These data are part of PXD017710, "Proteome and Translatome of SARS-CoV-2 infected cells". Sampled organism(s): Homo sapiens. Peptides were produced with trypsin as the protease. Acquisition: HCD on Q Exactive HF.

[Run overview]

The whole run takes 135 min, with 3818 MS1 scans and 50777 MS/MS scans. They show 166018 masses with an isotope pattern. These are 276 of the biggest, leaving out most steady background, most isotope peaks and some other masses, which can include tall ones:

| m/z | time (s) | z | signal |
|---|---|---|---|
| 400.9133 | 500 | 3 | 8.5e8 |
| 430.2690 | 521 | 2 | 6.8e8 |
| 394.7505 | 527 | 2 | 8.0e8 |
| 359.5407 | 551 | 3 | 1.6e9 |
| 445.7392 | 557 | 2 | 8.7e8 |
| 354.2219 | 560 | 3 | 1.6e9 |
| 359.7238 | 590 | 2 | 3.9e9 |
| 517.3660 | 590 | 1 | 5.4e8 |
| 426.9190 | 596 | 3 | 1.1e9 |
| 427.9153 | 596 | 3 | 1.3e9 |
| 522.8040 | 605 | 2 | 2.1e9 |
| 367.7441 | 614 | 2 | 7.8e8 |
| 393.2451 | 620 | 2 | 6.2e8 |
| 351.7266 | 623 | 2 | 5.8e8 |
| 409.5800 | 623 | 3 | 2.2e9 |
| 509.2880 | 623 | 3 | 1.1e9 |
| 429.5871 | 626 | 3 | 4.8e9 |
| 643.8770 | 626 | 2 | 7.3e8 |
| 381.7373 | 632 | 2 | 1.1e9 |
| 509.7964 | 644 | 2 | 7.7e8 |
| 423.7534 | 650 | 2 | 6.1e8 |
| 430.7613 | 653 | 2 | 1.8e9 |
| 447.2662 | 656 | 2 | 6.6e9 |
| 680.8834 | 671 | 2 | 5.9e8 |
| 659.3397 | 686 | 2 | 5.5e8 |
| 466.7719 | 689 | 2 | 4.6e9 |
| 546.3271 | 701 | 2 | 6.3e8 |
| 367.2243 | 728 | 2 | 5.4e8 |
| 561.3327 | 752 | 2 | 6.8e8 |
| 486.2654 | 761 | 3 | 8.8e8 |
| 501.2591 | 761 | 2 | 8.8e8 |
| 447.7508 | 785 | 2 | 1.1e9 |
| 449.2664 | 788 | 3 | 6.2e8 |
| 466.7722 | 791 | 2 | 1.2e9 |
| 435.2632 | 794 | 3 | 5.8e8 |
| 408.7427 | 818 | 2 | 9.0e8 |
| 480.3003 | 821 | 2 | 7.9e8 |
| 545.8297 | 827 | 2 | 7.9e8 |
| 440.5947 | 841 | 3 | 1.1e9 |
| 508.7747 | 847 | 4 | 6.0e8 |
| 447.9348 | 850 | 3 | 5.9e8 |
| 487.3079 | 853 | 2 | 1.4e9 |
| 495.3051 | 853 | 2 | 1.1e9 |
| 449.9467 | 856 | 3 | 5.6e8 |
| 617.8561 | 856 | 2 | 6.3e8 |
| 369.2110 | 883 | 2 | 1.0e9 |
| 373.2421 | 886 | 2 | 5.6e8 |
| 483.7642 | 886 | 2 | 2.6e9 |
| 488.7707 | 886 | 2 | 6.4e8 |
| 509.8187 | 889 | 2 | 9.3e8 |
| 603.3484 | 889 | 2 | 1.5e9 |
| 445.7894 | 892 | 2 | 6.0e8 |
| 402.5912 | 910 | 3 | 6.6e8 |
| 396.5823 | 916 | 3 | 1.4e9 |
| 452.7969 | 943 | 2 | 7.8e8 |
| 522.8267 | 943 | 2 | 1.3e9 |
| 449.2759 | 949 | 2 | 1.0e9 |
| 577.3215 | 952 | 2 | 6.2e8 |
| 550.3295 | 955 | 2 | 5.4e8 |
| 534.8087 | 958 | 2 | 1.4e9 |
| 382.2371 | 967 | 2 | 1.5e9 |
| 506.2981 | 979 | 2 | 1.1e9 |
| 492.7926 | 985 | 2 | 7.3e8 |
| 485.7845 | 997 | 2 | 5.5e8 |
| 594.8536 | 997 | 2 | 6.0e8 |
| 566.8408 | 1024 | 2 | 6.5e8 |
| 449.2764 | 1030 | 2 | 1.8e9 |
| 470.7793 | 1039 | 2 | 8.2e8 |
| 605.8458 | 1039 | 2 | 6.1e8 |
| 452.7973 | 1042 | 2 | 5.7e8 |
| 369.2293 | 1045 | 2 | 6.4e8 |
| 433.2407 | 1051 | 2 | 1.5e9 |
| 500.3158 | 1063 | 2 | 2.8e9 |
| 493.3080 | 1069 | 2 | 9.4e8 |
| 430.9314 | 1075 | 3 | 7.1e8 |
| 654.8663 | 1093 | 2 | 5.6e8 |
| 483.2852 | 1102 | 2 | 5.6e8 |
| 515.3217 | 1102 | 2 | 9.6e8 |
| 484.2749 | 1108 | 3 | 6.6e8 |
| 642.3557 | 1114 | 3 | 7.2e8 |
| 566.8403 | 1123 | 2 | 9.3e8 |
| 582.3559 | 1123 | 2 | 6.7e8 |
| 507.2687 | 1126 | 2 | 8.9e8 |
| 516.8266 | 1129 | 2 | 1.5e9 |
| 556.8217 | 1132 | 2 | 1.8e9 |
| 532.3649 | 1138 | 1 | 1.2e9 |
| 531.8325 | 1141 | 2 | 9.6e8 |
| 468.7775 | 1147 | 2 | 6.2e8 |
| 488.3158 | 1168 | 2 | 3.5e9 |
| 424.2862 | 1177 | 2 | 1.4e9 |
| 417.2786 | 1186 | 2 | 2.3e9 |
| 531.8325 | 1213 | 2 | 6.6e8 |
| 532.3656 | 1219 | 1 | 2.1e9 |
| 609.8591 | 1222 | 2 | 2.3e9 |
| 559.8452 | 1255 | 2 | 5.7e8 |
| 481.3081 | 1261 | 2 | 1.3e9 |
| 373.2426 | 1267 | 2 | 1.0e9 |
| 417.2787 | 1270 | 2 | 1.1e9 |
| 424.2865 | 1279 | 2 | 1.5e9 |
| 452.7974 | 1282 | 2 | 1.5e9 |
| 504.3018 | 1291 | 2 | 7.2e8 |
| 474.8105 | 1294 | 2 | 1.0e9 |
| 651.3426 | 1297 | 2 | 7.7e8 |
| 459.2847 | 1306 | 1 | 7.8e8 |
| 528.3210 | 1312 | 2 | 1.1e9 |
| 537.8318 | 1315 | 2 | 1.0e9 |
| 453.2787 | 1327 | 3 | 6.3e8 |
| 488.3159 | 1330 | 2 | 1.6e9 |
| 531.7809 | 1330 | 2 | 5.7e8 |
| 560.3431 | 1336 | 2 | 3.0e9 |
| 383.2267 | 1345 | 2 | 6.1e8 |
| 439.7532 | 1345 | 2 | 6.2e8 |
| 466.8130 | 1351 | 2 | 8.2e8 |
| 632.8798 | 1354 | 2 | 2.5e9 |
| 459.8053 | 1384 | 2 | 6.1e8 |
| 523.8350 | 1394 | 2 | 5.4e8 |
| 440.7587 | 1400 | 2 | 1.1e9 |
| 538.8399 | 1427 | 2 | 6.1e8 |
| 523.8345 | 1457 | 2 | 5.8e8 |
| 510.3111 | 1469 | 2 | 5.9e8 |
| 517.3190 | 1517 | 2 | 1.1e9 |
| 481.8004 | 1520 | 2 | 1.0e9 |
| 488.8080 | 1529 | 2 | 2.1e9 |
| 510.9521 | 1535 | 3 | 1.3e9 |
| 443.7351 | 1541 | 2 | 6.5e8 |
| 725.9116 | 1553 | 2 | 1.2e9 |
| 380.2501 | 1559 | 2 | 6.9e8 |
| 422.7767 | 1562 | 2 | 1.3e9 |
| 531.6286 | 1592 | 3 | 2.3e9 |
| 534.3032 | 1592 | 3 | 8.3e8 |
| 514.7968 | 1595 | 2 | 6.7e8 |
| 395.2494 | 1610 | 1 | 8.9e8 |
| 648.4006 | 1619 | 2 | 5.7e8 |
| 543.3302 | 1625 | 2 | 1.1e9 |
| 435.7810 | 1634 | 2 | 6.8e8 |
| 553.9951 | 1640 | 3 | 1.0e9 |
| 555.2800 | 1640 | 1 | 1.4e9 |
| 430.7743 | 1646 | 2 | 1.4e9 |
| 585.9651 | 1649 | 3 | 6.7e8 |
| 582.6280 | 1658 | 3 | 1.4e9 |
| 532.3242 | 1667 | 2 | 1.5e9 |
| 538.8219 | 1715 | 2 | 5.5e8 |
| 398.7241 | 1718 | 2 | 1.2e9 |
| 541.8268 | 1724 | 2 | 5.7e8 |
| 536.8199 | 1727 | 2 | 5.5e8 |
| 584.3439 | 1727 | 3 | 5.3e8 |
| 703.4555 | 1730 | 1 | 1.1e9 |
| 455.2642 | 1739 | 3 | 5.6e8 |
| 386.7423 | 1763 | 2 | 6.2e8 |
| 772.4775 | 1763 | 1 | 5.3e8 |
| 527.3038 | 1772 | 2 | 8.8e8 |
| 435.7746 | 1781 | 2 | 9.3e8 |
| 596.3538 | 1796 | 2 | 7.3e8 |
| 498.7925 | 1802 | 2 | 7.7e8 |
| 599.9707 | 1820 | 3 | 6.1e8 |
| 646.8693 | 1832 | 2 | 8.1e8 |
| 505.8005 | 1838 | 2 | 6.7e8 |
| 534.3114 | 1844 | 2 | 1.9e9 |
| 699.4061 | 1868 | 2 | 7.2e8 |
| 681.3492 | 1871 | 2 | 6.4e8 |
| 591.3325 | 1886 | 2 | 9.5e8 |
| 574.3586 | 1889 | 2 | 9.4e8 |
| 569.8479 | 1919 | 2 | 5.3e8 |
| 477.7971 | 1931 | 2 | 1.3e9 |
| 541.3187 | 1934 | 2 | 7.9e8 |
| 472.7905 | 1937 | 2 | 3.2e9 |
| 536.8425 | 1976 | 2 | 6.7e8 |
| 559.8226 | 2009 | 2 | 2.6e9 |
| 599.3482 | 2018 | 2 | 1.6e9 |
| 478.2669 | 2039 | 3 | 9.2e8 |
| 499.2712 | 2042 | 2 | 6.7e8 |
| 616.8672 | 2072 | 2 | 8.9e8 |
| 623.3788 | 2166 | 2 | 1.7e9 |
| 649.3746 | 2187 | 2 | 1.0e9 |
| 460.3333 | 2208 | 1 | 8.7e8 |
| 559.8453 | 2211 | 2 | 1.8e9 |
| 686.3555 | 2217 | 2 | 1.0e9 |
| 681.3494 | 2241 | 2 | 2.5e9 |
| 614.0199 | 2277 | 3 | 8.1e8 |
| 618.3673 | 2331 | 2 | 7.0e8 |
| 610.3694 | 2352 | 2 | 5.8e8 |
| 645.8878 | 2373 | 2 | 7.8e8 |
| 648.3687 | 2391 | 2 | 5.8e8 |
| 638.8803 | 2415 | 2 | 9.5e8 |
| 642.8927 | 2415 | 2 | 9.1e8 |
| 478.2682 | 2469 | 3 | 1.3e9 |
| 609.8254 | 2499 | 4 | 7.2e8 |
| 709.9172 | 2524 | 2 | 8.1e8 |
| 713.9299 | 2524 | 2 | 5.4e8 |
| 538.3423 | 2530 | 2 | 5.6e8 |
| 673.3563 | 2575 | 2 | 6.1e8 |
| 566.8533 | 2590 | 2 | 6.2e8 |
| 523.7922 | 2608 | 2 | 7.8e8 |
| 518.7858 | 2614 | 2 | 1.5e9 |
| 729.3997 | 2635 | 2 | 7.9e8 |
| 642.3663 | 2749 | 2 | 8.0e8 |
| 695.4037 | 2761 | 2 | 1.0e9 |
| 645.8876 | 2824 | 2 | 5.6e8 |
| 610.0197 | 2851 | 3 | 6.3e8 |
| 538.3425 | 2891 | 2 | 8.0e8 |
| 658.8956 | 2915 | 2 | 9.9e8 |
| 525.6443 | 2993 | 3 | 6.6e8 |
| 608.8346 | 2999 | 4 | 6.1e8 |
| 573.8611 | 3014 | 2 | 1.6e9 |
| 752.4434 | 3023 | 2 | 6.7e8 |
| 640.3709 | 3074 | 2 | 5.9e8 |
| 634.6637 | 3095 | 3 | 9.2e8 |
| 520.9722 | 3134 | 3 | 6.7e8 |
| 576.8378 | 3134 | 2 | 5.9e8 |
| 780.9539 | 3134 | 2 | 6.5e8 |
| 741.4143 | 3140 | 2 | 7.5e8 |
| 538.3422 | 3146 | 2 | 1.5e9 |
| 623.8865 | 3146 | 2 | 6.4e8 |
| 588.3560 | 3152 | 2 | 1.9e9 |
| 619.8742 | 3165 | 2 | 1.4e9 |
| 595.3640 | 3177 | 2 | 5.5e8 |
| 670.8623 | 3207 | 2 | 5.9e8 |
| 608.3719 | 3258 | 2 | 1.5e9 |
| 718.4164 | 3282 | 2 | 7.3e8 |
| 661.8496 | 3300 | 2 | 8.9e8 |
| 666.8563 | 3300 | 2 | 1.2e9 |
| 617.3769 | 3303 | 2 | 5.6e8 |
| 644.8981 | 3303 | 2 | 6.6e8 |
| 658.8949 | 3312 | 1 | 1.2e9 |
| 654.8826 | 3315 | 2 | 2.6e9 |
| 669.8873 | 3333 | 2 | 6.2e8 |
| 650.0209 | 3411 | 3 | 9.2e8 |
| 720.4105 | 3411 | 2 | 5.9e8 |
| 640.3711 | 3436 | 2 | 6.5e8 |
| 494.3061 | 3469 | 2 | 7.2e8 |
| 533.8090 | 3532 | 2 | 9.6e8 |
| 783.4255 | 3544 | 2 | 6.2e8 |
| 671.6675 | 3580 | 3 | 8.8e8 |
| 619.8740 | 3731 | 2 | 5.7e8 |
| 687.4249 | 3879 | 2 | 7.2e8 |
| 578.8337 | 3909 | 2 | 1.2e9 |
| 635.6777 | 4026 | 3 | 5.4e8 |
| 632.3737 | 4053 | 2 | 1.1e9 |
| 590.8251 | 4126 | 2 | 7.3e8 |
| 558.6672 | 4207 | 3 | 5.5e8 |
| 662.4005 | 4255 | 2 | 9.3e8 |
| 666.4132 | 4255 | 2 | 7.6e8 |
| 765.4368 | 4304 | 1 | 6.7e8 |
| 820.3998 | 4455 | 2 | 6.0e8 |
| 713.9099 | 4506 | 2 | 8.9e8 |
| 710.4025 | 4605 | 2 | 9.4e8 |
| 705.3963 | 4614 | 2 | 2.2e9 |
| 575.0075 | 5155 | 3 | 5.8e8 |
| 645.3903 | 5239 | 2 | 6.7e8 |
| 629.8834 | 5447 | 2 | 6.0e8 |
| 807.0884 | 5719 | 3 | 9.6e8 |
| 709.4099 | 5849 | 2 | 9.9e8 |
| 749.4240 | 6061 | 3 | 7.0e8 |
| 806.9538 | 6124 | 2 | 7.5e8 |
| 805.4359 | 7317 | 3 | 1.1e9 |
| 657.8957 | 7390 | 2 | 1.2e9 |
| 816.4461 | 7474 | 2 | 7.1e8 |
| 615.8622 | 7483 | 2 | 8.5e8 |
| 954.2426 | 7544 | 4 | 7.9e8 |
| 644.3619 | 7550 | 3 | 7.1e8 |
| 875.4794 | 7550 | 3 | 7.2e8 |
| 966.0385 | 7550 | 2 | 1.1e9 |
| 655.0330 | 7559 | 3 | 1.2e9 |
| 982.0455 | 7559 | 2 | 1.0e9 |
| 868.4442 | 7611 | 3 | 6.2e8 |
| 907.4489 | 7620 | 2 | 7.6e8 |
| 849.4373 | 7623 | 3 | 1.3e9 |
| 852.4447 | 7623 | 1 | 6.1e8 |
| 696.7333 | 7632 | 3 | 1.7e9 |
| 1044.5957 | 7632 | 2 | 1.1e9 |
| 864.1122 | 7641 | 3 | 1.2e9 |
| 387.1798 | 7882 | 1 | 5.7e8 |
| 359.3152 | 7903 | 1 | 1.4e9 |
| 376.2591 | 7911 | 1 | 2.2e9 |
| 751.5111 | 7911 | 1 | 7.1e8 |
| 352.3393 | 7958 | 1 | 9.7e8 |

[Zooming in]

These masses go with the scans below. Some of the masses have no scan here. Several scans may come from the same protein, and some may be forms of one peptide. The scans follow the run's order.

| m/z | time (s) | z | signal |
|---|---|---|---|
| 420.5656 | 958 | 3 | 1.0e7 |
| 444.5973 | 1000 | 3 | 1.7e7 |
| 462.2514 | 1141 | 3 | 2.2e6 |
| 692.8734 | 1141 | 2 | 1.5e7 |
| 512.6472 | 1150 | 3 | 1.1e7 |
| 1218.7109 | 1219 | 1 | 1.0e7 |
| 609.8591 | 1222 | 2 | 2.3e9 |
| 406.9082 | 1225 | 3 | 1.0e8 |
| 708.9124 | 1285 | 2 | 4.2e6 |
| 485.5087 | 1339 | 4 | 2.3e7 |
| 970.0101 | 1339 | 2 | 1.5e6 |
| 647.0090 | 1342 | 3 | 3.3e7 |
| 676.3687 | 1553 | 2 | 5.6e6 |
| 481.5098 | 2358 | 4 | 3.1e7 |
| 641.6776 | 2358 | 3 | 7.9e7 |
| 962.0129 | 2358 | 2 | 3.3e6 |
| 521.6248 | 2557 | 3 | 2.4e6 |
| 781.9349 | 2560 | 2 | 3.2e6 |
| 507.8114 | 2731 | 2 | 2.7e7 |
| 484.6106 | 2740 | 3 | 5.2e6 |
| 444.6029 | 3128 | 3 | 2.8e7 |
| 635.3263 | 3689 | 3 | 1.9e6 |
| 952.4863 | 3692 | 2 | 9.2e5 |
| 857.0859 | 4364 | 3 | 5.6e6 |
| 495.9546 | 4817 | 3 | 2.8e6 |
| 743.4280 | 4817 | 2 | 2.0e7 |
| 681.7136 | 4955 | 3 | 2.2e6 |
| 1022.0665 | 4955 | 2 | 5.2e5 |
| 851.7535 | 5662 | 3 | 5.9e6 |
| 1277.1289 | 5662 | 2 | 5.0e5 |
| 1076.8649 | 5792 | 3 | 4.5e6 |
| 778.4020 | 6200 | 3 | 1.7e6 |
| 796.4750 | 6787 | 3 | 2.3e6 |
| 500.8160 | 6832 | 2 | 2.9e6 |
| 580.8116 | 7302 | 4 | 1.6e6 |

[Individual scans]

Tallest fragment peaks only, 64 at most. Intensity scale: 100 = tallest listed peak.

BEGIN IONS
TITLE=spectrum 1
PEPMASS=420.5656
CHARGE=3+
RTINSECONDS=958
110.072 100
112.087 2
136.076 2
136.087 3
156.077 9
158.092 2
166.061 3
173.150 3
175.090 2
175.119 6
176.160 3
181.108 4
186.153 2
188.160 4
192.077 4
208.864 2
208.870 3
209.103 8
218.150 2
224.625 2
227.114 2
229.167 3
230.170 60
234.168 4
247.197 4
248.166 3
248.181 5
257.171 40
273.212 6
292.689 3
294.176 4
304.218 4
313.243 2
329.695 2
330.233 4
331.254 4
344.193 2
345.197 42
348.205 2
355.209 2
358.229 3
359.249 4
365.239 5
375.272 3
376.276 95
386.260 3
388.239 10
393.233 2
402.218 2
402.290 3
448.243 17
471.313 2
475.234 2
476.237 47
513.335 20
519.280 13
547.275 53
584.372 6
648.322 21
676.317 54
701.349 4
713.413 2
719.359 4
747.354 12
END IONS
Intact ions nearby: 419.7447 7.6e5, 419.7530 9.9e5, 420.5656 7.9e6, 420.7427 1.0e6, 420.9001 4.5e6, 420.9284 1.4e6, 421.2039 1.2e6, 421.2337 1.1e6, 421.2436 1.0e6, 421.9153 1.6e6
Best match: (tmt)-DMAEAHK(tmt) [near certain, 99%]
Protein: 26S proteasome non-ATPase regulatory subunit 9 (PSMD9, O00233)
Explained peaks:
110.072,immonium H
181.108,AH-28 internal
209.103,AH internal
230.170,whole tag
257.171,y2(2+)
292.689,y3(2+)
345.197,b1
348.205,y4-18(2+)
359.249,y1-17
376.276,y1
448.243,a2
476.237,b2
513.335,y2
519.280,a3
547.275,b3
584.372,y3
648.322,a4
676.317,b4
713.413,y4
719.359,a5
747.354,b5

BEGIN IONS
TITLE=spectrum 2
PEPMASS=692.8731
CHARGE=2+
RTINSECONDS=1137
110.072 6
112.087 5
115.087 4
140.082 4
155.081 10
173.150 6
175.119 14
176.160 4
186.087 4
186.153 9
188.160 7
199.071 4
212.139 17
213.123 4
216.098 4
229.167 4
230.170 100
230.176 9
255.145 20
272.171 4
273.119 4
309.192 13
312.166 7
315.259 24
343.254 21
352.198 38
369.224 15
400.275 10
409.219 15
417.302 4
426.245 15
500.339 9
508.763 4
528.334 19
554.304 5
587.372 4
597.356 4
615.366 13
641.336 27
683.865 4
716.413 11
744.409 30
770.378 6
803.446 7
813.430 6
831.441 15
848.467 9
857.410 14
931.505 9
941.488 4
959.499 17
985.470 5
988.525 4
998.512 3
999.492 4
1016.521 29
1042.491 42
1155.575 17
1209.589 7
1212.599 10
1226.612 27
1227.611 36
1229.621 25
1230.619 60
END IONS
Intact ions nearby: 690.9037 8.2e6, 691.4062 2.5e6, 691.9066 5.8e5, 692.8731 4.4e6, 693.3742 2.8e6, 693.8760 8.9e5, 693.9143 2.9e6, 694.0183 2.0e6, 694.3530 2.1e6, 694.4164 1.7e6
Best match: (tmt)-LGQSESQGPPR [near certain, 99%]
Protein: 26S proteasome non-ATPase regulatory subunit 9 (PSMD9, O00233)
Explained peaks:
112.087,immonium R-17
155.081,GP internal
175.119,y1
186.087,GQ internal
216.098,QS internal
230.170,whole tag
255.145,y2-17
272.171,y2
273.119,GQS internal
312.166,y6-18(2+)
315.259,a1
343.254,b1
352.198,y3-17
369.224,y3
400.275,b2
409.219,y4-17
426.245,y4
500.339,a3
528.334,b3
554.304,y5
587.372,a4
597.356,b4-18
615.366,b4
641.336,y6
683.865,precursor-18(2+)
716.413,a5
744.409,b5
770.378,y7
803.446,a6
813.430,b6-18
831.441,b6
857.410,y8
931.505,a7
941.488,b7-18
959.499,b7
985.470,y9
988.525,a8
998.512,b8-18
999.492,b8-17
1016.521,b8
1042.491,y10

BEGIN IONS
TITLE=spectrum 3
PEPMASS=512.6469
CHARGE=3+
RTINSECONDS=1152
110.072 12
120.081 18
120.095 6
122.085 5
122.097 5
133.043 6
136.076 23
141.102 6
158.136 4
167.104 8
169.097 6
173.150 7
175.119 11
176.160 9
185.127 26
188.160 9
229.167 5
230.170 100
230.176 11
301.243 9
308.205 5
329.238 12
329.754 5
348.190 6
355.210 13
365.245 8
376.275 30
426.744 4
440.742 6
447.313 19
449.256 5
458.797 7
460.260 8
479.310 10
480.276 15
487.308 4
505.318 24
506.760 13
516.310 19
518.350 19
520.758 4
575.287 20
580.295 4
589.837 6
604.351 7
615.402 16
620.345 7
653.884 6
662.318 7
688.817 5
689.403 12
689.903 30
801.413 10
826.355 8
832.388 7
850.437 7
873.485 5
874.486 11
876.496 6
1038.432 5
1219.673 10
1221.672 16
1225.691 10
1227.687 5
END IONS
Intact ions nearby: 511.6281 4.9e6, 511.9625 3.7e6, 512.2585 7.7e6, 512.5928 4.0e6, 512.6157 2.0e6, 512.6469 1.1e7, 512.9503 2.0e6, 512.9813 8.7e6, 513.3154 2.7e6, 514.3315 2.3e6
Best match: (tmt)-VK(tmt)TEDEK(tmt) [near certain, 99%]
Protein: Histone deacetylase 1 (HDAC1, Q13547)
Explained peaks:
230.170,whole tag
301.243,a1
329.238,b1
376.275,y1
458.797,b4(2+)
487.308,y2-18
505.318,y2
516.310,b5(2+)
604.351,y6(2+)
620.345,y3
850.437,y5

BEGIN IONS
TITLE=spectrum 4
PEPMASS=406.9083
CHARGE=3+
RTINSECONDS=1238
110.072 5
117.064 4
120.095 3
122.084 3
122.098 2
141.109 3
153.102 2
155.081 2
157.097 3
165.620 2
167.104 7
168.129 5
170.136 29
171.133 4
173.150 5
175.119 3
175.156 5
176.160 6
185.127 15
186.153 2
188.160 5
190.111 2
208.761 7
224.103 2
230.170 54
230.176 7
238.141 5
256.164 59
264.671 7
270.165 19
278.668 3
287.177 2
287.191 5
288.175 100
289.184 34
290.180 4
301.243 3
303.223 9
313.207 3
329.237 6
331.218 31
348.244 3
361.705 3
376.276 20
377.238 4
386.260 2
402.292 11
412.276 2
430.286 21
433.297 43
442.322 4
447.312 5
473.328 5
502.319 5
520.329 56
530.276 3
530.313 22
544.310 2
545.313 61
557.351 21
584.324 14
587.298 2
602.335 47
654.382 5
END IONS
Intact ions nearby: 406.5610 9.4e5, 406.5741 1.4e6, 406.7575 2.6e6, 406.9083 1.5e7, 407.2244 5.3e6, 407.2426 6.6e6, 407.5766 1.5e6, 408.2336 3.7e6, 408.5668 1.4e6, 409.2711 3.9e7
Best match: (tmt)-TVDGPSGK(tmt) [near certain, 99%]
Protein: Glyceraldehyde-3-phosphate dehydrogenase (GAPDH, P04406)
Explained peaks:
230.170,whole tag
303.223,a1
331.218,b1
376.276,y1
402.292,a2
412.276,b2-18
430.286,b2
433.297,y2
502.319,y3-18
520.329,y3
545.313,b3
584.324,b4-18
602.335,b4

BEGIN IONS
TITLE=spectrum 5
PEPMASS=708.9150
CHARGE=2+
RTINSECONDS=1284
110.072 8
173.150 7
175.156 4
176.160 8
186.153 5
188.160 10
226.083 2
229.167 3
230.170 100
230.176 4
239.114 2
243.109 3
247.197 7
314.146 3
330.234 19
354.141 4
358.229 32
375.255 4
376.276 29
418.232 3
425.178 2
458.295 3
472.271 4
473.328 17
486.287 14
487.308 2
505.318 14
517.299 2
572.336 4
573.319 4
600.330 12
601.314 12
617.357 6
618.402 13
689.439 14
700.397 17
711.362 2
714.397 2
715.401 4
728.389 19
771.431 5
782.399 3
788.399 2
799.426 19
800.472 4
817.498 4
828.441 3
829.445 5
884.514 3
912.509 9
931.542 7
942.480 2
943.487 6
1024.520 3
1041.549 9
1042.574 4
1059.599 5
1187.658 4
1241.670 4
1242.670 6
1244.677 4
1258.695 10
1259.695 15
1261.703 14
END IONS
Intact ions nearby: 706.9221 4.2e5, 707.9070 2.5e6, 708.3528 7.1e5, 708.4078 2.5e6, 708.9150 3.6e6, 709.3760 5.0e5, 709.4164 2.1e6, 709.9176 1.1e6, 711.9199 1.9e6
Best match: (tmt)-QQNQALEK(tmt) [near certain, 99%]
Protein: A-kinase anchor protein 9 (AKAP9, Q99996)
Explained peaks:
230.170,whole tag
243.109,QN internal
314.146,NQA internal
330.234,a1
358.229,b1
376.276,y1
458.295,a2
486.287,b2
487.308,y2-18
505.318,y2
572.336,a3
600.330,b3
618.402,y3
689.439,y4
700.397,precursor-17(2+)
711.362,b4-17
728.389,b4
771.431,a5
782.399,b5-17
799.426,b5
800.472,y5-17
817.498,y5
884.514,a6
912.509,b6
931.542,y6
1024.520,b7-17
1041.549,b7
1042.574,y7-17
1059.599,y7

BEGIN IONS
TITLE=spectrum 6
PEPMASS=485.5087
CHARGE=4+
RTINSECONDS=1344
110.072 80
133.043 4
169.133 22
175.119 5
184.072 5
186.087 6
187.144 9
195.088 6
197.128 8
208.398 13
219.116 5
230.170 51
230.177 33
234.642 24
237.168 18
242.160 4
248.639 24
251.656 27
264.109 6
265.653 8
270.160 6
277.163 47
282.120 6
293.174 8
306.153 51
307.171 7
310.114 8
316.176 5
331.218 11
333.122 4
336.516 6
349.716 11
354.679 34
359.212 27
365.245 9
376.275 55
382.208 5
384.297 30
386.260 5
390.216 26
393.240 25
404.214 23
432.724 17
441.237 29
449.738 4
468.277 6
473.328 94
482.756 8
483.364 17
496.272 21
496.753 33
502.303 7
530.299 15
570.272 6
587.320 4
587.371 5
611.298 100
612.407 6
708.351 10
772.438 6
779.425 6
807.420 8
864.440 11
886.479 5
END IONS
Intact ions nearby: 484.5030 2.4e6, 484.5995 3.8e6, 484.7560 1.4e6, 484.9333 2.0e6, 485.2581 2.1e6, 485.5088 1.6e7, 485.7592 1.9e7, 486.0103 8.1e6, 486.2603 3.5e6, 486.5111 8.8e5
Best match: (tmt)-EHDPVGQM(ox)VNNPK(tmt) [near certain, 99%]
Protein: Exportin-2 (CSE1L, P55060)
Explained peaks:
110.072,immonium H
169.133,PV-28 internal
186.087,GQ internal
197.128,PV internal
230.170,whole tag
237.168,y2(2+)
248.639,b2(2+)
306.153,b3(2+)
331.218,a1
333.122,GQM(ox) internal
354.679,b4(2+)
359.212,b1
376.275,y1
382.208,PVGQ internal
404.214,b5(2+)
432.724,b6(2+)
468.277,a2
473.328,y2
496.272,b2
496.753,b7(2+)
570.272,b8(2+)
587.371,y3
611.298,b3
708.351,b4
779.425,a5
807.420,b5
864.440,b6

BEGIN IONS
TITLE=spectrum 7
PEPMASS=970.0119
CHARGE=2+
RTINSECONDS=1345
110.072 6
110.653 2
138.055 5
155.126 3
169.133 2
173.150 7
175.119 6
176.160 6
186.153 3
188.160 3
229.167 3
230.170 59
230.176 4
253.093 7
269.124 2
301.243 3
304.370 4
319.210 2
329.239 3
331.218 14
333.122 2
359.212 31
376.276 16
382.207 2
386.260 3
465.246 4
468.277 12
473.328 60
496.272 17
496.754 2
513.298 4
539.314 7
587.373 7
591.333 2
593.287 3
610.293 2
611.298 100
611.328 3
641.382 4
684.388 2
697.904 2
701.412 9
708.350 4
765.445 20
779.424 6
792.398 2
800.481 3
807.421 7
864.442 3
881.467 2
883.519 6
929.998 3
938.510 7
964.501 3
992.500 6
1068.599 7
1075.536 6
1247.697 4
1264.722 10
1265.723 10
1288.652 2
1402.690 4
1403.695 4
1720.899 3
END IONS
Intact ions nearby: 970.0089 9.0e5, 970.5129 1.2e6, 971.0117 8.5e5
Same neutral mass as scan 6, in a different charge state and at about the same time. The peaks in common include scan 6's b3, b4, b5, b6, b7(2+), y1, y2 and y3.
Best match: (tmt)-EHDPVGQM(ox)VNNPK(tmt) [near certain, 99%]
Protein: Exportin-2 (CSE1L, P55060)
Explained peaks:
110.072,immonium H
230.170,whole tag
253.093,HD internal
331.218,a1
333.122,GQM(ox) internal
359.212,b1
376.276,y1
382.207,PVGQ internal
468.277,a2
473.328,y2
496.272,b2
496.754,b7(2+)
587.373,y3
593.287,b3-18
611.298,b3
684.388,y4-17
701.412,y4
708.350,b4
779.424,a5
800.481,y5
807.421,b5
864.442,b6
883.519,y6-64
964.501,a7
992.500,b7
1068.599,y8-64
1075.536,b8-64
1264.722,y10-64
1265.723,y10-64 M+1
1288.652,b10-64
1402.690,b11-64
1403.695,b11-64 M+1

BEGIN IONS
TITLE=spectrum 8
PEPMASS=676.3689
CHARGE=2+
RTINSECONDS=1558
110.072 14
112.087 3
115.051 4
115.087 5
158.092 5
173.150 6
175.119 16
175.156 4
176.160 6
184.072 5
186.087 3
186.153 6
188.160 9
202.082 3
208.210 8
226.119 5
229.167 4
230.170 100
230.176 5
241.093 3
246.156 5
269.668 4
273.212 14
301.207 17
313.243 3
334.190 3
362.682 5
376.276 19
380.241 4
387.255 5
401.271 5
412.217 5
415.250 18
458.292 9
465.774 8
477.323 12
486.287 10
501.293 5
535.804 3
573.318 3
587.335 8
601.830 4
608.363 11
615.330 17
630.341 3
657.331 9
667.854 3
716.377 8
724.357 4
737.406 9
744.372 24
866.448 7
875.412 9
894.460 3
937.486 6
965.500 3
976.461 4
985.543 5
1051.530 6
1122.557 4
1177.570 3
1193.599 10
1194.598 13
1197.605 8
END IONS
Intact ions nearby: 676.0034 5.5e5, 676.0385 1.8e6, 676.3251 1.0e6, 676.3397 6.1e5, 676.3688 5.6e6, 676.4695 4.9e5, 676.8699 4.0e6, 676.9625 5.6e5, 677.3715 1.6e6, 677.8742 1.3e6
Best match: (tmt)-ANAEEMTK(tmt) [near certain, 99%]
Protein: Histone deacetylase 1 (HDAC1, Q13547)
Explained peaks:
230.170,whole tag
273.212,a1
301.207,b1
376.276,y1
387.255,a2
415.250,b2
458.292,a3
477.323,y2
486.287,b3
587.335,a4
608.363,y3
615.330,b4
667.854,precursor-17(2+)
716.377,a5
737.406,y4
744.372,b5
866.448,y5
875.412,b6
937.486,y6
976.461,b7
1051.530,y7
Another precursor seems to contribute: (tmt)-HGGENVAAVLR/2 at m/z 676.39, with y1 175.119, b5 724.357, b7 894.460, b8 965.500, y10 985.543

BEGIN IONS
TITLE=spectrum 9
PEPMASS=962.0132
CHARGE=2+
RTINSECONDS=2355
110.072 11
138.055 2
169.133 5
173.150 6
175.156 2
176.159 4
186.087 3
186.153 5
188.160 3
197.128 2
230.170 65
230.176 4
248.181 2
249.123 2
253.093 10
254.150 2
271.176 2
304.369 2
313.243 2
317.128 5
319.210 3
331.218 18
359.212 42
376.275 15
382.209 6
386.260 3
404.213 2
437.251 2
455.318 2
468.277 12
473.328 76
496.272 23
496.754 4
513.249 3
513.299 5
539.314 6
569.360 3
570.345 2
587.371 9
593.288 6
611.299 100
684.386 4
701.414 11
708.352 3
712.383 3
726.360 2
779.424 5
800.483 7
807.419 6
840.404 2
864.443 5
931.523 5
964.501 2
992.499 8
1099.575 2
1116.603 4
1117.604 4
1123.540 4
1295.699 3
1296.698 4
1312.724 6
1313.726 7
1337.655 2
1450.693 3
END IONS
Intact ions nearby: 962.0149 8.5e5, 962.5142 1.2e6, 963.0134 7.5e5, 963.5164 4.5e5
Compared with scan 6, the neutral mass is about 15.99 Da lighter. Recurring here: that scan's b3, b4, b5, b6, b7(2+), y1, y2 and y3.
Best match: (tmt)-EHDPVGQMVNNPK(tmt) [near certain, 99%]
Protein: Exportin-2 (CSE1L, P55060)
Explained peaks:
110.072,immonium H
169.133,PV-28 internal
186.087,GQ internal
197.128,PV internal
230.170,whole tag
253.093,HD internal
254.150,PVG internal
317.128,GQM internal
331.218,a1
359.212,b1
376.275,y1
382.209,PVGQ internal
455.318,y2-18
468.277,a2
473.328,y2
496.272,b2
496.754,b7(2+)
513.249,PVGQM internal
569.360,y3-18
570.345,y3-17
587.371,y3
593.288,b3-18
611.299,b3
684.386,y4-17
701.414,y4
708.352,b4
779.424,a5
800.483,y5
807.419,b5
864.443,b6
931.523,y6
964.501,a7
992.499,b7
1099.575,y8-17
1116.603,y8
1117.604,y8 M+1
1123.540,b8
1295.699,y10-17
1296.698,y10-17 M+1
1312.724,y10
1313.726,y10 M+1
1450.693,b11

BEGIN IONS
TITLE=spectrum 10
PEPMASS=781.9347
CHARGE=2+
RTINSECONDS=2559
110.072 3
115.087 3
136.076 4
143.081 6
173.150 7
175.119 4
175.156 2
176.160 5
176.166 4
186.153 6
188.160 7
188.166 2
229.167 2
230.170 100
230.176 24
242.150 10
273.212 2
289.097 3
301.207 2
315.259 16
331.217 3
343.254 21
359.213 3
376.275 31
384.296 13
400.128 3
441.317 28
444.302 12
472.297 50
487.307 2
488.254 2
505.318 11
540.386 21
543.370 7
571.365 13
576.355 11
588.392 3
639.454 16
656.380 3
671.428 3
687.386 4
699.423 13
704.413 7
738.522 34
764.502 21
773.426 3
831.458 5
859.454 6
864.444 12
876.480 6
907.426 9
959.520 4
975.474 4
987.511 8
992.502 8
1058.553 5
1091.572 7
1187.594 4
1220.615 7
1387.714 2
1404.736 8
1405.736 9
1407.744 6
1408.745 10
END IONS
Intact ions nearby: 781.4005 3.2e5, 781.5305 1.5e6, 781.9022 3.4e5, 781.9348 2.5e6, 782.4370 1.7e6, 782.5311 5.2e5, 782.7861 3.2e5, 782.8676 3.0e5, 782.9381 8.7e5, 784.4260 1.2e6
Best match: (tmt)-LEVQC(cam)QAEK(tmt) [near certain, 99%]
Protein: A-kinase anchor protein 9 (AKAP9, Q99996)
Explained peaks:
230.170,whole tag
315.259,a1
343.254,b1
376.275,y1
444.302,a2
472.297,b2
487.307,y2-18
505.318,y2
543.370,a3
571.365,b3
576.355,y3
671.428,a4
687.386,y4-17
699.423,b4
704.413,y4
773.426,precursor-17(2+)
831.458,a5
859.454,b5
864.444,y5
959.520,a6
975.474,y6-17
987.511,b6
992.502,y6
1058.553,b7
1091.572,y7
1187.594,b8
1220.615,y8

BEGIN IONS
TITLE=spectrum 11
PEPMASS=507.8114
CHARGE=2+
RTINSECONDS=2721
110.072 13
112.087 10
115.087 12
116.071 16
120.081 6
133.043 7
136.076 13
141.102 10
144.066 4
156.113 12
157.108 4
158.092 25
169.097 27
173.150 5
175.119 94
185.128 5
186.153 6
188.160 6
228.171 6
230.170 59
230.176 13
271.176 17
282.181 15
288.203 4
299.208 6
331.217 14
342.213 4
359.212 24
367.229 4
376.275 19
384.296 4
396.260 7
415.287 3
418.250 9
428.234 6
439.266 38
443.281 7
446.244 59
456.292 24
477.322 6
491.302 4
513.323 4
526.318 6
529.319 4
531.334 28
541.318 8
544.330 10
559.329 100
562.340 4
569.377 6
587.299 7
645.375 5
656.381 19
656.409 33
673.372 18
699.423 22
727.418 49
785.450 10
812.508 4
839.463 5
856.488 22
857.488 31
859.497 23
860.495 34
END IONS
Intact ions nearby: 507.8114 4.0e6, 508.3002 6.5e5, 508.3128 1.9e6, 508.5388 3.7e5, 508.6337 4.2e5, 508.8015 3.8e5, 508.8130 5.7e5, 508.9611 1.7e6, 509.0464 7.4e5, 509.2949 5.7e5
Best match: (tmt)-ESLPALR [near certain, 99%]
Protein: Dynamin-2 (DNM2, P50570)
Explained peaks:
112.087,immonium R-17
141.102,PA-28 internal
157.108,y1-18
158.092,y1-17
169.097,PA internal
175.119,y1
185.128,AL internal
230.170,whole tag
271.176,y2-17
282.181,LPA internal
288.203,y2
331.217,a1
342.213,y3-17
359.212,b1
418.250,a2
428.234,b2-18
439.266,y4-17
446.244,b2
456.292,y4
531.334,a3
541.318,b3-18
559.329,b3
569.377,y5
656.381,b4
656.409,y6
699.423,a5
727.418,b5

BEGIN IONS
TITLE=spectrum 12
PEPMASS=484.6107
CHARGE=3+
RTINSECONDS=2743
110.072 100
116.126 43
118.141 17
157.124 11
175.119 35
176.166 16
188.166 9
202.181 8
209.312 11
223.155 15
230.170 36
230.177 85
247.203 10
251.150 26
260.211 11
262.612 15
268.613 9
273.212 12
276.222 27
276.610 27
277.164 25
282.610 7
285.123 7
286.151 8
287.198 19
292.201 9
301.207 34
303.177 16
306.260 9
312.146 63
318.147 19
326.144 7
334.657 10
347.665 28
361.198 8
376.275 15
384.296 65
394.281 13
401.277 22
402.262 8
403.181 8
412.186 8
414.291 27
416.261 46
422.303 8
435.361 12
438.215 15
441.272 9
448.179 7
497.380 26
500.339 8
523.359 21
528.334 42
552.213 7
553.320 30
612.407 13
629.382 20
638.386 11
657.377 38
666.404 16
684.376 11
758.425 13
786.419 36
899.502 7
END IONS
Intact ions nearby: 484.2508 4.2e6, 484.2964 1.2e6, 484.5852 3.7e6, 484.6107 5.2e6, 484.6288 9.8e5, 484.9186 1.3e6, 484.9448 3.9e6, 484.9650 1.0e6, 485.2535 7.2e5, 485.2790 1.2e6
Best match: (tmt)-ALNEELHLQR [near certain, 99%]
Protein: A-kinase anchor protein 9 (AKAP9, Q99996)
Explained peaks:
110.072,immonium H
175.119,y1
230.170,whole tag
273.212,a1
277.164,y4(2+)
286.151,y2-17
301.207,b1
303.177,y2
414.291,b2
416.261,y3
500.339,a3
528.334,b3
553.320,y4
629.382,a4
657.377,b4
666.404,y5
758.425,a5
786.419,b5
899.502,b6

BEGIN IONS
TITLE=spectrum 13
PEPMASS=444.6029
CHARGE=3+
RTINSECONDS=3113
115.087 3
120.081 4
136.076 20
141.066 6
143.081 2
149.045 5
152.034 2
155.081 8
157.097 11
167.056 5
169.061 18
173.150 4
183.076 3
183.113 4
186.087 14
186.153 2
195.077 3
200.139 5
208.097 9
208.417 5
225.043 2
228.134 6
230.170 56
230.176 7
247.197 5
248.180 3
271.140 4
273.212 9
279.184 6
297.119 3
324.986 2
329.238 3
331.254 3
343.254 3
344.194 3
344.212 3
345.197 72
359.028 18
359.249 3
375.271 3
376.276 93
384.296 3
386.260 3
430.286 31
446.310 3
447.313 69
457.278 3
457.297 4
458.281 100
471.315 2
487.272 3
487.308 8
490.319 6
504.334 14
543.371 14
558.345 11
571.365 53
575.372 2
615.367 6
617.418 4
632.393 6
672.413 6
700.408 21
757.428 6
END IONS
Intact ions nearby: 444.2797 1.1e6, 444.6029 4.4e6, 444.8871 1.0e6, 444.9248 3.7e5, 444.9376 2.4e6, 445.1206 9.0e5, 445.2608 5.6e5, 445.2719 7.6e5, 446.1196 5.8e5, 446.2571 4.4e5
Best match: (tmt)-DLLEGQAK(tmt) [near certain, 99%]
Protein: Mitochondrial import inner membrane translocase subunit TIM14 (DNAJC19, Q96DA6)
Explained peaks:
186.087,GQ internal
230.170,whole tag
345.197,b1
359.249,y1-17
376.276,y1
430.286,a2
447.313,y2
458.281,b2
543.371,a3
558.345,y3-17
571.365,b3
575.372,y3
615.367,y4-17
632.393,y4
672.413,a4
700.408,b4
757.428,b5

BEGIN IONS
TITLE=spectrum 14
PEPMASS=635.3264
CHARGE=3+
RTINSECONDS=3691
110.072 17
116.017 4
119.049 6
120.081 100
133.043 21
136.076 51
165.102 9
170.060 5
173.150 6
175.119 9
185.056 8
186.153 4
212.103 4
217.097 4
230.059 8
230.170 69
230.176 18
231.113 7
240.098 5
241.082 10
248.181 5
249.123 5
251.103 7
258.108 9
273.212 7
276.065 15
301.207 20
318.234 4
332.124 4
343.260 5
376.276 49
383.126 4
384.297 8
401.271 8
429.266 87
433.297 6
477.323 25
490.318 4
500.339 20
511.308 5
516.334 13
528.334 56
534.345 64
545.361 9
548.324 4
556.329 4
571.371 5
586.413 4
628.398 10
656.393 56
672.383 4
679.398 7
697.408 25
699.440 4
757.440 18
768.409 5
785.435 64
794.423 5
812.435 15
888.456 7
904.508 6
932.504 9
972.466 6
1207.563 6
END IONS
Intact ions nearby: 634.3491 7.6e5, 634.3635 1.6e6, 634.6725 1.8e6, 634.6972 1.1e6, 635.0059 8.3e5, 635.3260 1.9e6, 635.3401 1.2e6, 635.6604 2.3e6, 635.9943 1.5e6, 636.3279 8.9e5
Best match: (tmt)-AQVQEFC(cam)DYGTK(tmt) [near certain, 99%]
Protein: N(6)-adenosine-methyltransferase catalytic subunit METTL3 (METTL3, Q86U44)
Explained peaks:
120.081,immonium F
133.043,immonium C(cam)
136.076,immonium Y
230.170,whole tag
240.098,QE-18 internal
258.108,QE internal
273.212,a1
276.065,C(cam)D internal
301.207,b1
376.276,y1
401.271,a2
429.266,b2
477.323,y2
500.339,a3
511.308,b3-17
516.334,y3-18
528.334,b3
534.345,y3
628.398,a4
656.393,b4
679.398,y4-18
697.408,y4
757.440,a5
768.409,b5-17
785.435,b5
794.423,y5-18
812.435,y5
904.508,a6
932.504,b6
972.466,y6
1207.563,b8

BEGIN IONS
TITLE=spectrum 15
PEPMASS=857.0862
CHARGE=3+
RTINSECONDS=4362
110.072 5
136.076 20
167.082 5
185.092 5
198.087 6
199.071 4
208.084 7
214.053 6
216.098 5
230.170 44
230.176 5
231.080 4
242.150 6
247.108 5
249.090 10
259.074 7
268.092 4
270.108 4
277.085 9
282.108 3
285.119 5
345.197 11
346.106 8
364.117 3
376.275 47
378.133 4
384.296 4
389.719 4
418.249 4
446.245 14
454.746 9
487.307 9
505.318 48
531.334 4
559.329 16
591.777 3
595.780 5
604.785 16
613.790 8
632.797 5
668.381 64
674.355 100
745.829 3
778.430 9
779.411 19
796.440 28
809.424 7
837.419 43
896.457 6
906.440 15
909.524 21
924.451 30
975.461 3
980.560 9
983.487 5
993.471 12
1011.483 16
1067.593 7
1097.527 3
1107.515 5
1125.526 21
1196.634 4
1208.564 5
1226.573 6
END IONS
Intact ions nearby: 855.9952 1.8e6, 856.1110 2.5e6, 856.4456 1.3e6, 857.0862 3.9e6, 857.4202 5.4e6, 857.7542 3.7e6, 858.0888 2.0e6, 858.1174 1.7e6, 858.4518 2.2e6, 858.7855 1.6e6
Best match: (tmt)-DTLDYSSNTM(ox)ESALQYEK(tmt) [near certain, 99%]
Protein: Cysteine--tRNA ligase, cytoplasmic (CARS1, P49589)
Explained peaks:
136.076,immonium Y
198.087,NT-18 internal
216.098,NT internal
230.170,whole tag
231.080,TM(ox)-18 internal
242.150,LQ internal
249.090,TM(ox) internal
259.074,M(ox)E-18 internal
277.085,M(ox)E internal
345.197,b1
346.106,M(ox)ES-18 internal
364.117,M(ox)ES internal
376.275,y1
378.133,TM(ox)E internal
389.719,y4-18(2+)
418.249,a2
446.245,b2
487.307,y2-18
505.318,y2
531.334,a3
559.329,b3
668.381,y3
674.355,b4
778.430,y4-18
779.411,y4-17
796.440,y4
809.424,a5
837.419,b5
896.457,a6
906.440,b6-18
909.524,y5
924.451,b6
980.560,y6
983.487,a7
993.471,b7-18
1011.483,b7
1067.593,y7
1097.527,a8
1107.515,b8-18
1125.526,b8
1196.634,y8
1208.564,b9-18
1226.573,b9

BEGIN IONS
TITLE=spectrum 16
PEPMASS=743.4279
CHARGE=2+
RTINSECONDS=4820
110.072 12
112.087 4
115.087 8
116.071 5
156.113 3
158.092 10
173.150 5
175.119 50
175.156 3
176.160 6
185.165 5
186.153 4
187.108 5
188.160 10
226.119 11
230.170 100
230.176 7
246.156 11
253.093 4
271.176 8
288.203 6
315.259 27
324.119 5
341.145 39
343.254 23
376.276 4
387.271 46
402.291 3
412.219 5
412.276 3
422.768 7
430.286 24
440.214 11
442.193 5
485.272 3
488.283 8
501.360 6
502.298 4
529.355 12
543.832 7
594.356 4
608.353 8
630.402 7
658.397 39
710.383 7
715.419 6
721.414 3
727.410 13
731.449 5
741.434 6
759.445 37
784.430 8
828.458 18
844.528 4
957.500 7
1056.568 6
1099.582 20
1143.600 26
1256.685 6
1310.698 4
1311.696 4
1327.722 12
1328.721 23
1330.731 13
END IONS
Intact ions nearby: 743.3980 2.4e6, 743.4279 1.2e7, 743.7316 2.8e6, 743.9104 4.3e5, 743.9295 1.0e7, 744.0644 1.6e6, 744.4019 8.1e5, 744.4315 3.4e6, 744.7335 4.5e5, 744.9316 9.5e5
Best match: (tmt)-ISVETPQDVLR [near certain, 99%]
Protein: Cell surface A33 antigen (GPA33, Q99795)
Explained peaks:
112.087,immonium R-17
158.092,y1-17
175.119,y1
187.108,SV internal
226.119,PQ internal
230.170,whole tag
271.176,y2-17
288.203,y2
315.259,a1
341.145,PQD internal
343.254,b1
387.271,y3
402.291,a2
412.276,b2-18
430.286,b2
440.214,PQDV internal
442.193,TPQD internal
485.272,y4-17
501.360,a3
502.298,y4
529.355,b3
630.402,a4
658.397,b4
710.383,y6-17
727.410,y6
731.449,a5
741.434,b5-18
759.445,b5
828.458,y7
957.500,y8
1056.568,y9
1099.582,b8
1143.600,y10

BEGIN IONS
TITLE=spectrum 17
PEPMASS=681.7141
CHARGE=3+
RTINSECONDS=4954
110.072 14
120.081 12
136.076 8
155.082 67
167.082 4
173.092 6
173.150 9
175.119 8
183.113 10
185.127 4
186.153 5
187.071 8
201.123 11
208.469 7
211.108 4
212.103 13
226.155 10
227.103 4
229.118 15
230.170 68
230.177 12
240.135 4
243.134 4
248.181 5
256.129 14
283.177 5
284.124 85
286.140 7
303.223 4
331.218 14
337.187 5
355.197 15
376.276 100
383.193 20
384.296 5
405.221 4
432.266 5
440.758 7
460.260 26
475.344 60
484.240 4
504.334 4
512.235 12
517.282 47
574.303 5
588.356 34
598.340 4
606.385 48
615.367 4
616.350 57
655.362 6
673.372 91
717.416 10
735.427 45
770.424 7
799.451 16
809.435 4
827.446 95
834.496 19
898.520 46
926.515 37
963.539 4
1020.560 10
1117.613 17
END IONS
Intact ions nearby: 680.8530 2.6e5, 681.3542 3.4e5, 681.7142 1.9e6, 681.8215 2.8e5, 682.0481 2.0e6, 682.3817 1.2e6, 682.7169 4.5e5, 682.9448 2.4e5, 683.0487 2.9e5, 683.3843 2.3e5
Best match: (tmt)-TEGVGPGVPGEVEMVK(tmt) [near certain, 99%]
Protein: Mitogen-activated protein kinase 3 (MAPK3, P27361)
Explained peaks:
155.082,GP internal
187.071,EG internal
201.123,EV-28 internal
211.108,EV-18 internal
212.103,GPG internal
229.118,EV internal
230.170,whole tag
284.124,PGE internal
286.140,EGV internal
303.223,a1
331.218,b1
376.276,y1
383.193,VPGE internal
432.266,a2
460.260,b2
475.344,y2
512.235,PGEVE internal
517.282,b3
588.356,a4
598.340,b4-18
606.385,y3
616.350,b4
655.362,b5-18
673.372,b5
717.416,y4-18
735.427,y4
770.424,b6
799.451,a7
809.435,b7-18
827.446,b7
834.496,y5
898.520,a8
926.515,b8
963.539,y6
1020.560,y7
1117.613,y8

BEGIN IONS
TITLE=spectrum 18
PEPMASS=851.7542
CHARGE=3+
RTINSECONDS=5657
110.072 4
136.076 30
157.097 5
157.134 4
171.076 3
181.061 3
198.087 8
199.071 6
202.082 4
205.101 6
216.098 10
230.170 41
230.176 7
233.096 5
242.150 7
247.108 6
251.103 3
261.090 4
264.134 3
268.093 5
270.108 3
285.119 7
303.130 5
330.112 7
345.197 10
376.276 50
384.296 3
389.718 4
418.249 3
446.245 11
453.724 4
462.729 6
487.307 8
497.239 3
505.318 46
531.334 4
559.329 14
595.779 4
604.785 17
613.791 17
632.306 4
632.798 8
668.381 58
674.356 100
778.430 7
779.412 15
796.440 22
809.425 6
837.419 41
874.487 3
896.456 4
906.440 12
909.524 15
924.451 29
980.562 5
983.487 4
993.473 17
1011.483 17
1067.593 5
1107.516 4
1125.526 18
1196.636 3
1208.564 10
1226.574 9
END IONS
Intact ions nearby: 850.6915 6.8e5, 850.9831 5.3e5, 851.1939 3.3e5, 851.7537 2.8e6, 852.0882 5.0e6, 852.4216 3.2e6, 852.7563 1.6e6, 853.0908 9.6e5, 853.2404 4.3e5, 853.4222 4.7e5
Compared with scan 15, this peptide measures about 16.00 Da lighter. The peaks in common include that scan's y1, y2, y3, y4, y5, y6, y7 and y8.
Best match: (tmt)-DTLDYSSNTMESALQYEK(tmt) [near certain, 99%]
Protein: Cysteine--tRNA ligase, cytoplasmic (CARS1, P49589)
Explained peaks:
136.076,immonium Y
198.087,NT-18 internal
202.082,SN internal
205.101,TM-28 internal
216.098,NT internal
230.170,whole tag
233.096,TM internal
242.150,LQ internal
251.103,YS internal
261.090,ME internal
285.119,SNT-18 internal
303.130,SNT internal
345.197,b1
376.276,y1
389.718,y4-18(2+)
418.249,a2
446.245,b2
487.307,y2-18
505.318,y2
531.334,a3
559.329,b3
668.381,y3
674.356,b4
778.430,y4-18
779.412,y4-17
796.440,y4
809.425,a5
837.419,b5
896.456,a6
906.440,b6-18
909.524,y5
924.451,b6
980.562,y6
983.487,a7
993.473,b7-18
1011.483,b7
1067.593,y7
1107.516,b8-18
1125.526,b8
1196.636,y8
1208.564,b9-18
1226.574,b9

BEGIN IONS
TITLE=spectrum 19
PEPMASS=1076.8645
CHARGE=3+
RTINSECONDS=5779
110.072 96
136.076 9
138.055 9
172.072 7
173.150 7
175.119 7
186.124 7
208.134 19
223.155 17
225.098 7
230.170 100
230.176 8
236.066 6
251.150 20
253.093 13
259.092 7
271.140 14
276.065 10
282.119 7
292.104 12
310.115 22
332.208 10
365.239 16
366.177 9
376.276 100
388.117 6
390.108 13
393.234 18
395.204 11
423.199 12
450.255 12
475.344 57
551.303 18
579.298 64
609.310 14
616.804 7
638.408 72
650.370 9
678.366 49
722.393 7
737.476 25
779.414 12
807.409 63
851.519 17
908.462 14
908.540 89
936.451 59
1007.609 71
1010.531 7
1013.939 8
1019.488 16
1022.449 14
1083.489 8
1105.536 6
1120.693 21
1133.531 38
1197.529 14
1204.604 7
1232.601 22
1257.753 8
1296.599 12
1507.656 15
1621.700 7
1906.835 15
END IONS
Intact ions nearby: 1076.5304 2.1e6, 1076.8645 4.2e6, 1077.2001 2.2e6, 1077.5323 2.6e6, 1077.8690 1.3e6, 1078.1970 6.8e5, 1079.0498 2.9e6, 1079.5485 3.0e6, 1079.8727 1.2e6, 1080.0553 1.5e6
Best match: no reliable match

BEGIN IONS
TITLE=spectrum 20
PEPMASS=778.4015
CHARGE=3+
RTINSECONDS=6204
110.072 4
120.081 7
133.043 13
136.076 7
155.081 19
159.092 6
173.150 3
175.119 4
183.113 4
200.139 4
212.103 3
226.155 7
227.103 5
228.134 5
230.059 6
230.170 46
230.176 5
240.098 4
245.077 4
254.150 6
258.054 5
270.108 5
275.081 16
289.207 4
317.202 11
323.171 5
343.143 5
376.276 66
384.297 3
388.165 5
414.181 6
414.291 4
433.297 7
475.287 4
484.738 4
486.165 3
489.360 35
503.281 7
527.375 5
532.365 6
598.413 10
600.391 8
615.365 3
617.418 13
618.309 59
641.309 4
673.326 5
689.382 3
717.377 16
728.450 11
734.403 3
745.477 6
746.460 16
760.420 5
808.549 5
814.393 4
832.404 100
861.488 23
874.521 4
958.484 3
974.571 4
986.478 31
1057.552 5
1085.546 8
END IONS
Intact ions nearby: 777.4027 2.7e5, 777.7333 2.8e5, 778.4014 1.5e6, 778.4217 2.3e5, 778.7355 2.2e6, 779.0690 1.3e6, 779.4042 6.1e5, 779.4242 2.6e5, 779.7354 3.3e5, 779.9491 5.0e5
Best match: (tmt)-SWDVDPGVC(cam)NLDEQLK(tmt) [near certain, 99%]
Protein: Microtubule-associated protein 1S (MAP1S, Q66K74)
Explained peaks:
133.043,immonium C(cam)
155.081,PG internal
159.092,immonium W
200.139,NL-28 internal
228.134,NL internal
230.170,whole tag
245.077,DE internal
254.150,PGV internal
270.108,DPG internal
275.081,C(cam)N internal
289.207,a1
317.202,b1
376.276,y1
388.165,C(cam)NL internal
414.181,PGVC(cam) internal
475.287,a2
489.360,y2
503.281,b2
600.391,y3-17
617.418,y3
618.309,b3
641.309,PGVC(cam)NL internal
689.382,a4
717.377,b4
728.450,y4-18
746.460,y4
814.393,b5-18
832.404,b5
861.488,y5
958.484,a7
974.571,y6
986.478,b7
1057.552,a8
1085.546,b8

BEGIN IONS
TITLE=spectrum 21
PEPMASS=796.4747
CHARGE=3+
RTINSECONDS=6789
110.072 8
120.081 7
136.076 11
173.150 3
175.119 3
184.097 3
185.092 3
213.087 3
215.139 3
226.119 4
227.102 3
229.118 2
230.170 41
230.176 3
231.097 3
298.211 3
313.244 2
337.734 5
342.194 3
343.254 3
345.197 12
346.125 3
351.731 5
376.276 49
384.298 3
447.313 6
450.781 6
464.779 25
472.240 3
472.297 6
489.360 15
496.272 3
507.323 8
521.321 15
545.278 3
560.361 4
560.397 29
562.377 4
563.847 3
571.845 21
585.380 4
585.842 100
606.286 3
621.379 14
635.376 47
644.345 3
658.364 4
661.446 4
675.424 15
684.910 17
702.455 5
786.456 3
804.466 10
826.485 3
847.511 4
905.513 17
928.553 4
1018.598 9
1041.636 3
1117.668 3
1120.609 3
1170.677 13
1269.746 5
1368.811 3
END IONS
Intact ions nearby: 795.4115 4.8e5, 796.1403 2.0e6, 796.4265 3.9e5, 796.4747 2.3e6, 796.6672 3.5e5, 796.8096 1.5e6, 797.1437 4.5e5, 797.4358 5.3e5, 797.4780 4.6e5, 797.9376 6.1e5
Best match: (tmt)-DK(tmt)PELEVVLTEDALK(tmt) selected as M+1 [near certain, 99%]
Protein: A-kinase anchor protein 9 (AKAP9, Q99996)
Explained peaks:
213.087,TE-18 internal
215.139,LT internal
227.102,PE internal
229.118,EV internal
230.170,whole tag
231.097,TE internal
345.197,b1
346.125,TED internal
351.731,b2(2+)
376.276,y1
464.779,b4(2+)
489.360,y2
521.321,b5(2+)
560.397,y3
585.842,b6(2+)
635.376,b7(2+)
675.424,y4
684.910,b8(2+)
702.455,b2
786.456,y5-18
804.466,y5
905.513,y6
928.553,b4
1018.598,y7
1041.636,b5
1117.668,y8
1170.677,b6
1269.746,b7
1368.811,b8

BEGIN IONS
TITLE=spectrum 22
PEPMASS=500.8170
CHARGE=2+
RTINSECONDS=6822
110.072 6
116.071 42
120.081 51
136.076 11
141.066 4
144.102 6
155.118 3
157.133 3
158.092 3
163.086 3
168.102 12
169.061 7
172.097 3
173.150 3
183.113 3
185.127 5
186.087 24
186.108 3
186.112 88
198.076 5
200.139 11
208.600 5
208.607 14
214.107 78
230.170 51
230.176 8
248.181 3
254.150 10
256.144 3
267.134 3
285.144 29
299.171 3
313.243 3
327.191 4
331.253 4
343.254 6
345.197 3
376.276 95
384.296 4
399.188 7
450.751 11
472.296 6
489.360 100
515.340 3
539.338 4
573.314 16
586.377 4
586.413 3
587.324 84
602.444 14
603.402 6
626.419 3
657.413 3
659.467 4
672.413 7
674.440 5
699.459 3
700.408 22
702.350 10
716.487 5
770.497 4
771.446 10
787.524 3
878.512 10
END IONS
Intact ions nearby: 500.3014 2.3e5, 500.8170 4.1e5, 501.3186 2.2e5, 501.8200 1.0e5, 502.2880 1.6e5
Best match: (ac)-DLAGLLK(tmt) [toss-up, 50%] or (ac)-DIAGLLK(tmt) [toss-up, 50%]
Protein: Rho GTPase-activating protein 11A (ARHGAP11A, Q6P4F7) (or a close relative)
Explained peaks (best match):
230.170,whole tag
376.276,y1
399.188,b4
489.360,y2
602.444,y3
659.467,y4

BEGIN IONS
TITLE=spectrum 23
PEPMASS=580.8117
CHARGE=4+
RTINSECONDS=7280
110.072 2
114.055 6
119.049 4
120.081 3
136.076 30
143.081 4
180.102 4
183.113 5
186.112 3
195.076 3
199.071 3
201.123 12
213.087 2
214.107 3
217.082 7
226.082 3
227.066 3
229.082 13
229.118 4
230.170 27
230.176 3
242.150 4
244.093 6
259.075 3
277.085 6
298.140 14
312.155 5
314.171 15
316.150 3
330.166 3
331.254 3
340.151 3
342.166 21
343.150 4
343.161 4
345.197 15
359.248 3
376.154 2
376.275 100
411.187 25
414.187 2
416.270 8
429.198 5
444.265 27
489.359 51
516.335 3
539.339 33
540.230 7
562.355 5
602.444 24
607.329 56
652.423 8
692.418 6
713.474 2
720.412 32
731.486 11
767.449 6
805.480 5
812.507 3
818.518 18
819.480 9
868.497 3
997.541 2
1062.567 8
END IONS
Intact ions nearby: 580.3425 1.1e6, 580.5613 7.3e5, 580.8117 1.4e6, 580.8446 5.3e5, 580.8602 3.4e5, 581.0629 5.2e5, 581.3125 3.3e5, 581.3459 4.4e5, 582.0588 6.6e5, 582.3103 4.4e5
Best match: (tmt)-DVYIVQDLM(ox)ETDLYK(tmt) selected as M+1 [near certain, 99%]
Protein: Mitogen-activated protein kinase 3 (MAPK3, P27361) (or a close relative)
Explained peaks:
136.076,immonium Y
199.071,TD-18 internal
201.123,DL-28 internal
217.082,TD internal
229.118,DL internal
230.170,whole tag
244.093,QD internal
259.075,M(ox)E-18 internal
277.085,M(ox)E internal
312.155,TDL-18 internal
330.166,TDL internal
343.161,VQD internal
345.197,b1
359.248,y1-17
376.154,DLM(ox) internal
376.275,y1
416.270,a2
444.265,b2
539.339,y2
607.329,b3
652.423,y3
692.418,a4
720.412,b4
767.449,y4
819.480,b5
868.497,y5
997.541,y6
1062.567,b7

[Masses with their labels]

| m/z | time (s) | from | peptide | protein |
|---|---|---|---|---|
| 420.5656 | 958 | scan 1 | (tmt)-DMAEAHK(tmt) | PSMD9 |
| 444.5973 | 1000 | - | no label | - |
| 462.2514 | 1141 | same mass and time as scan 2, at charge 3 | (tmt)-LGQSESQGPPR | PSMD9 |
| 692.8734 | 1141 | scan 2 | (tmt)-LGQSESQGPPR | PSMD9 |
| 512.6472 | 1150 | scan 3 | (tmt)-VK(tmt)TEDEK(tmt) | HDAC1 |
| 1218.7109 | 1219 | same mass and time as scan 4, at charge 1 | (tmt)-TVDGPSGK(tmt) | GAPDH |
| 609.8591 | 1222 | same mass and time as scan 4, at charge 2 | (tmt)-TVDGPSGK(tmt) | GAPDH |
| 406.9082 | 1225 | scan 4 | (tmt)-TVDGPSGK(tmt) | GAPDH |
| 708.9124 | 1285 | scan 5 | (tmt)-QQNQALEK(tmt) | AKAP9 |
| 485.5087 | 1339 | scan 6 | (tmt)-EHDPVGQM(ox)VNNPK(tmt) | CSE1L |
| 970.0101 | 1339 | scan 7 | (tmt)-EHDPVGQM(ox)VNNPK(tmt) | CSE1L |
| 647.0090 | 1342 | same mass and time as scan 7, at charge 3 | (tmt)-EHDPVGQM(ox)VNNPK(tmt) | CSE1L |
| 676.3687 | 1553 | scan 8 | (tmt)-ANAEEMTK(tmt) | HDAC1 |
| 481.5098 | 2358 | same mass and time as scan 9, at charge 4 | (tmt)-EHDPVGQMVNNPK(tmt) | CSE1L |
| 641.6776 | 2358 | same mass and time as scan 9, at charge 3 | (tmt)-EHDPVGQMVNNPK(tmt) | CSE1L |
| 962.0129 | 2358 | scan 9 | (tmt)-EHDPVGQMVNNPK(tmt) | CSE1L |
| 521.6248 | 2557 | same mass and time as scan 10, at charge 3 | (tmt)-LEVQC(cam)QAEK(tmt) | AKAP9 |
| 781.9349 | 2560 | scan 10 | (tmt)-LEVQC(cam)QAEK(tmt) | AKAP9 |
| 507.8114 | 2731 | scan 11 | (tmt)-ESLPALR | DNM2 |
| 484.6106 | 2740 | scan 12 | (tmt)-ALNEELHLQR | AKAP9 |
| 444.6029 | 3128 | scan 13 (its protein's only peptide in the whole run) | (tmt)-DLLEGQAK(tmt) | DNAJC19 (rests on one peptide) |
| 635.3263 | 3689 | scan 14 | (tmt)-AQVQEFC(cam)DYGTK(tmt) | METTL3 |
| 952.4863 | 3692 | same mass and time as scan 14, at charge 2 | (tmt)-AQVQEFC(cam)DYGTK(tmt) | METTL3 |
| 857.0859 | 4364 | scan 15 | (tmt)-DTLDYSSNTM(ox)ESALQYEK(tmt) | CARS1 |
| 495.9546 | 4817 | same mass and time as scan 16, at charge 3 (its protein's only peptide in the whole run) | (tmt)-ISVETPQDVLR | GPA33 (rests on one peptide) |
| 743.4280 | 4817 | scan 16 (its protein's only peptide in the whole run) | (tmt)-ISVETPQDVLR | GPA33 (rests on one peptide) |
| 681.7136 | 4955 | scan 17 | (tmt)-TEGVGPGVPGEVEMVK(tmt) | MAPK3 |
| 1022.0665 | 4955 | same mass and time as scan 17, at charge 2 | (tmt)-TEGVGPGVPGEVEMVK(tmt) | MAPK3 |
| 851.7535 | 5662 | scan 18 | (tmt)-DTLDYSSNTMESALQYEK(tmt) | CARS1 |
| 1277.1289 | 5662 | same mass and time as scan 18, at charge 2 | (tmt)-DTLDYSSNTMESALQYEK(tmt) | CARS1 |
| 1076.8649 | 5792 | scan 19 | no label | - |
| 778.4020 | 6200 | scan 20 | (tmt)-SWDVDPGVC(cam)NLDEQLK(tmt) | MAP1S |
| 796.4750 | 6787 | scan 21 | (tmt)-DK(tmt)PELEVVLTEDALK(tmt) selected as M+1 | AKAP9 |
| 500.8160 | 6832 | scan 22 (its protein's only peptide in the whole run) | (ac)-DLAGLLK(tmt) (I or L uncertain) | ARHGAP11A (or a close relative) (rests on one peptide) |
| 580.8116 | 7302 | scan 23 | (tmt)-DVYIVQDLM(ox)ETDLYK(tmt) selected as M+1 | MAPK3 (or a close relative) |

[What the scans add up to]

- Scans 1 and 2: 2 peptides of 26S proteasome non-ATPase regulatory subunit 9 (PSMD9, O00233). These scans cover residues 111-117 and 124-134 of its 223 residues.
- Scans 3 and 8: 2 peptides of Histone deacetylase 1 (HDAC1, Q13547). These scans cover residues 59-66 and 443-449 of its 482 residues.
- Scans 5, 10, 12 and 21: 4 peptides of A-kinase anchor protein 9 (AKAP9, Q99996). These scans cover residues 895-904, 2006-2014, 2053-2060 and 2461-2475 of its 3907 residues.
- Scans 17 and 23: 2 peptides of Mitogen-activated protein kinase 3 (MAPK3, P27361). These scans cover residues 17-32 and 117-131 of its 379 residues. 1 of the peptides could also come from a close relative.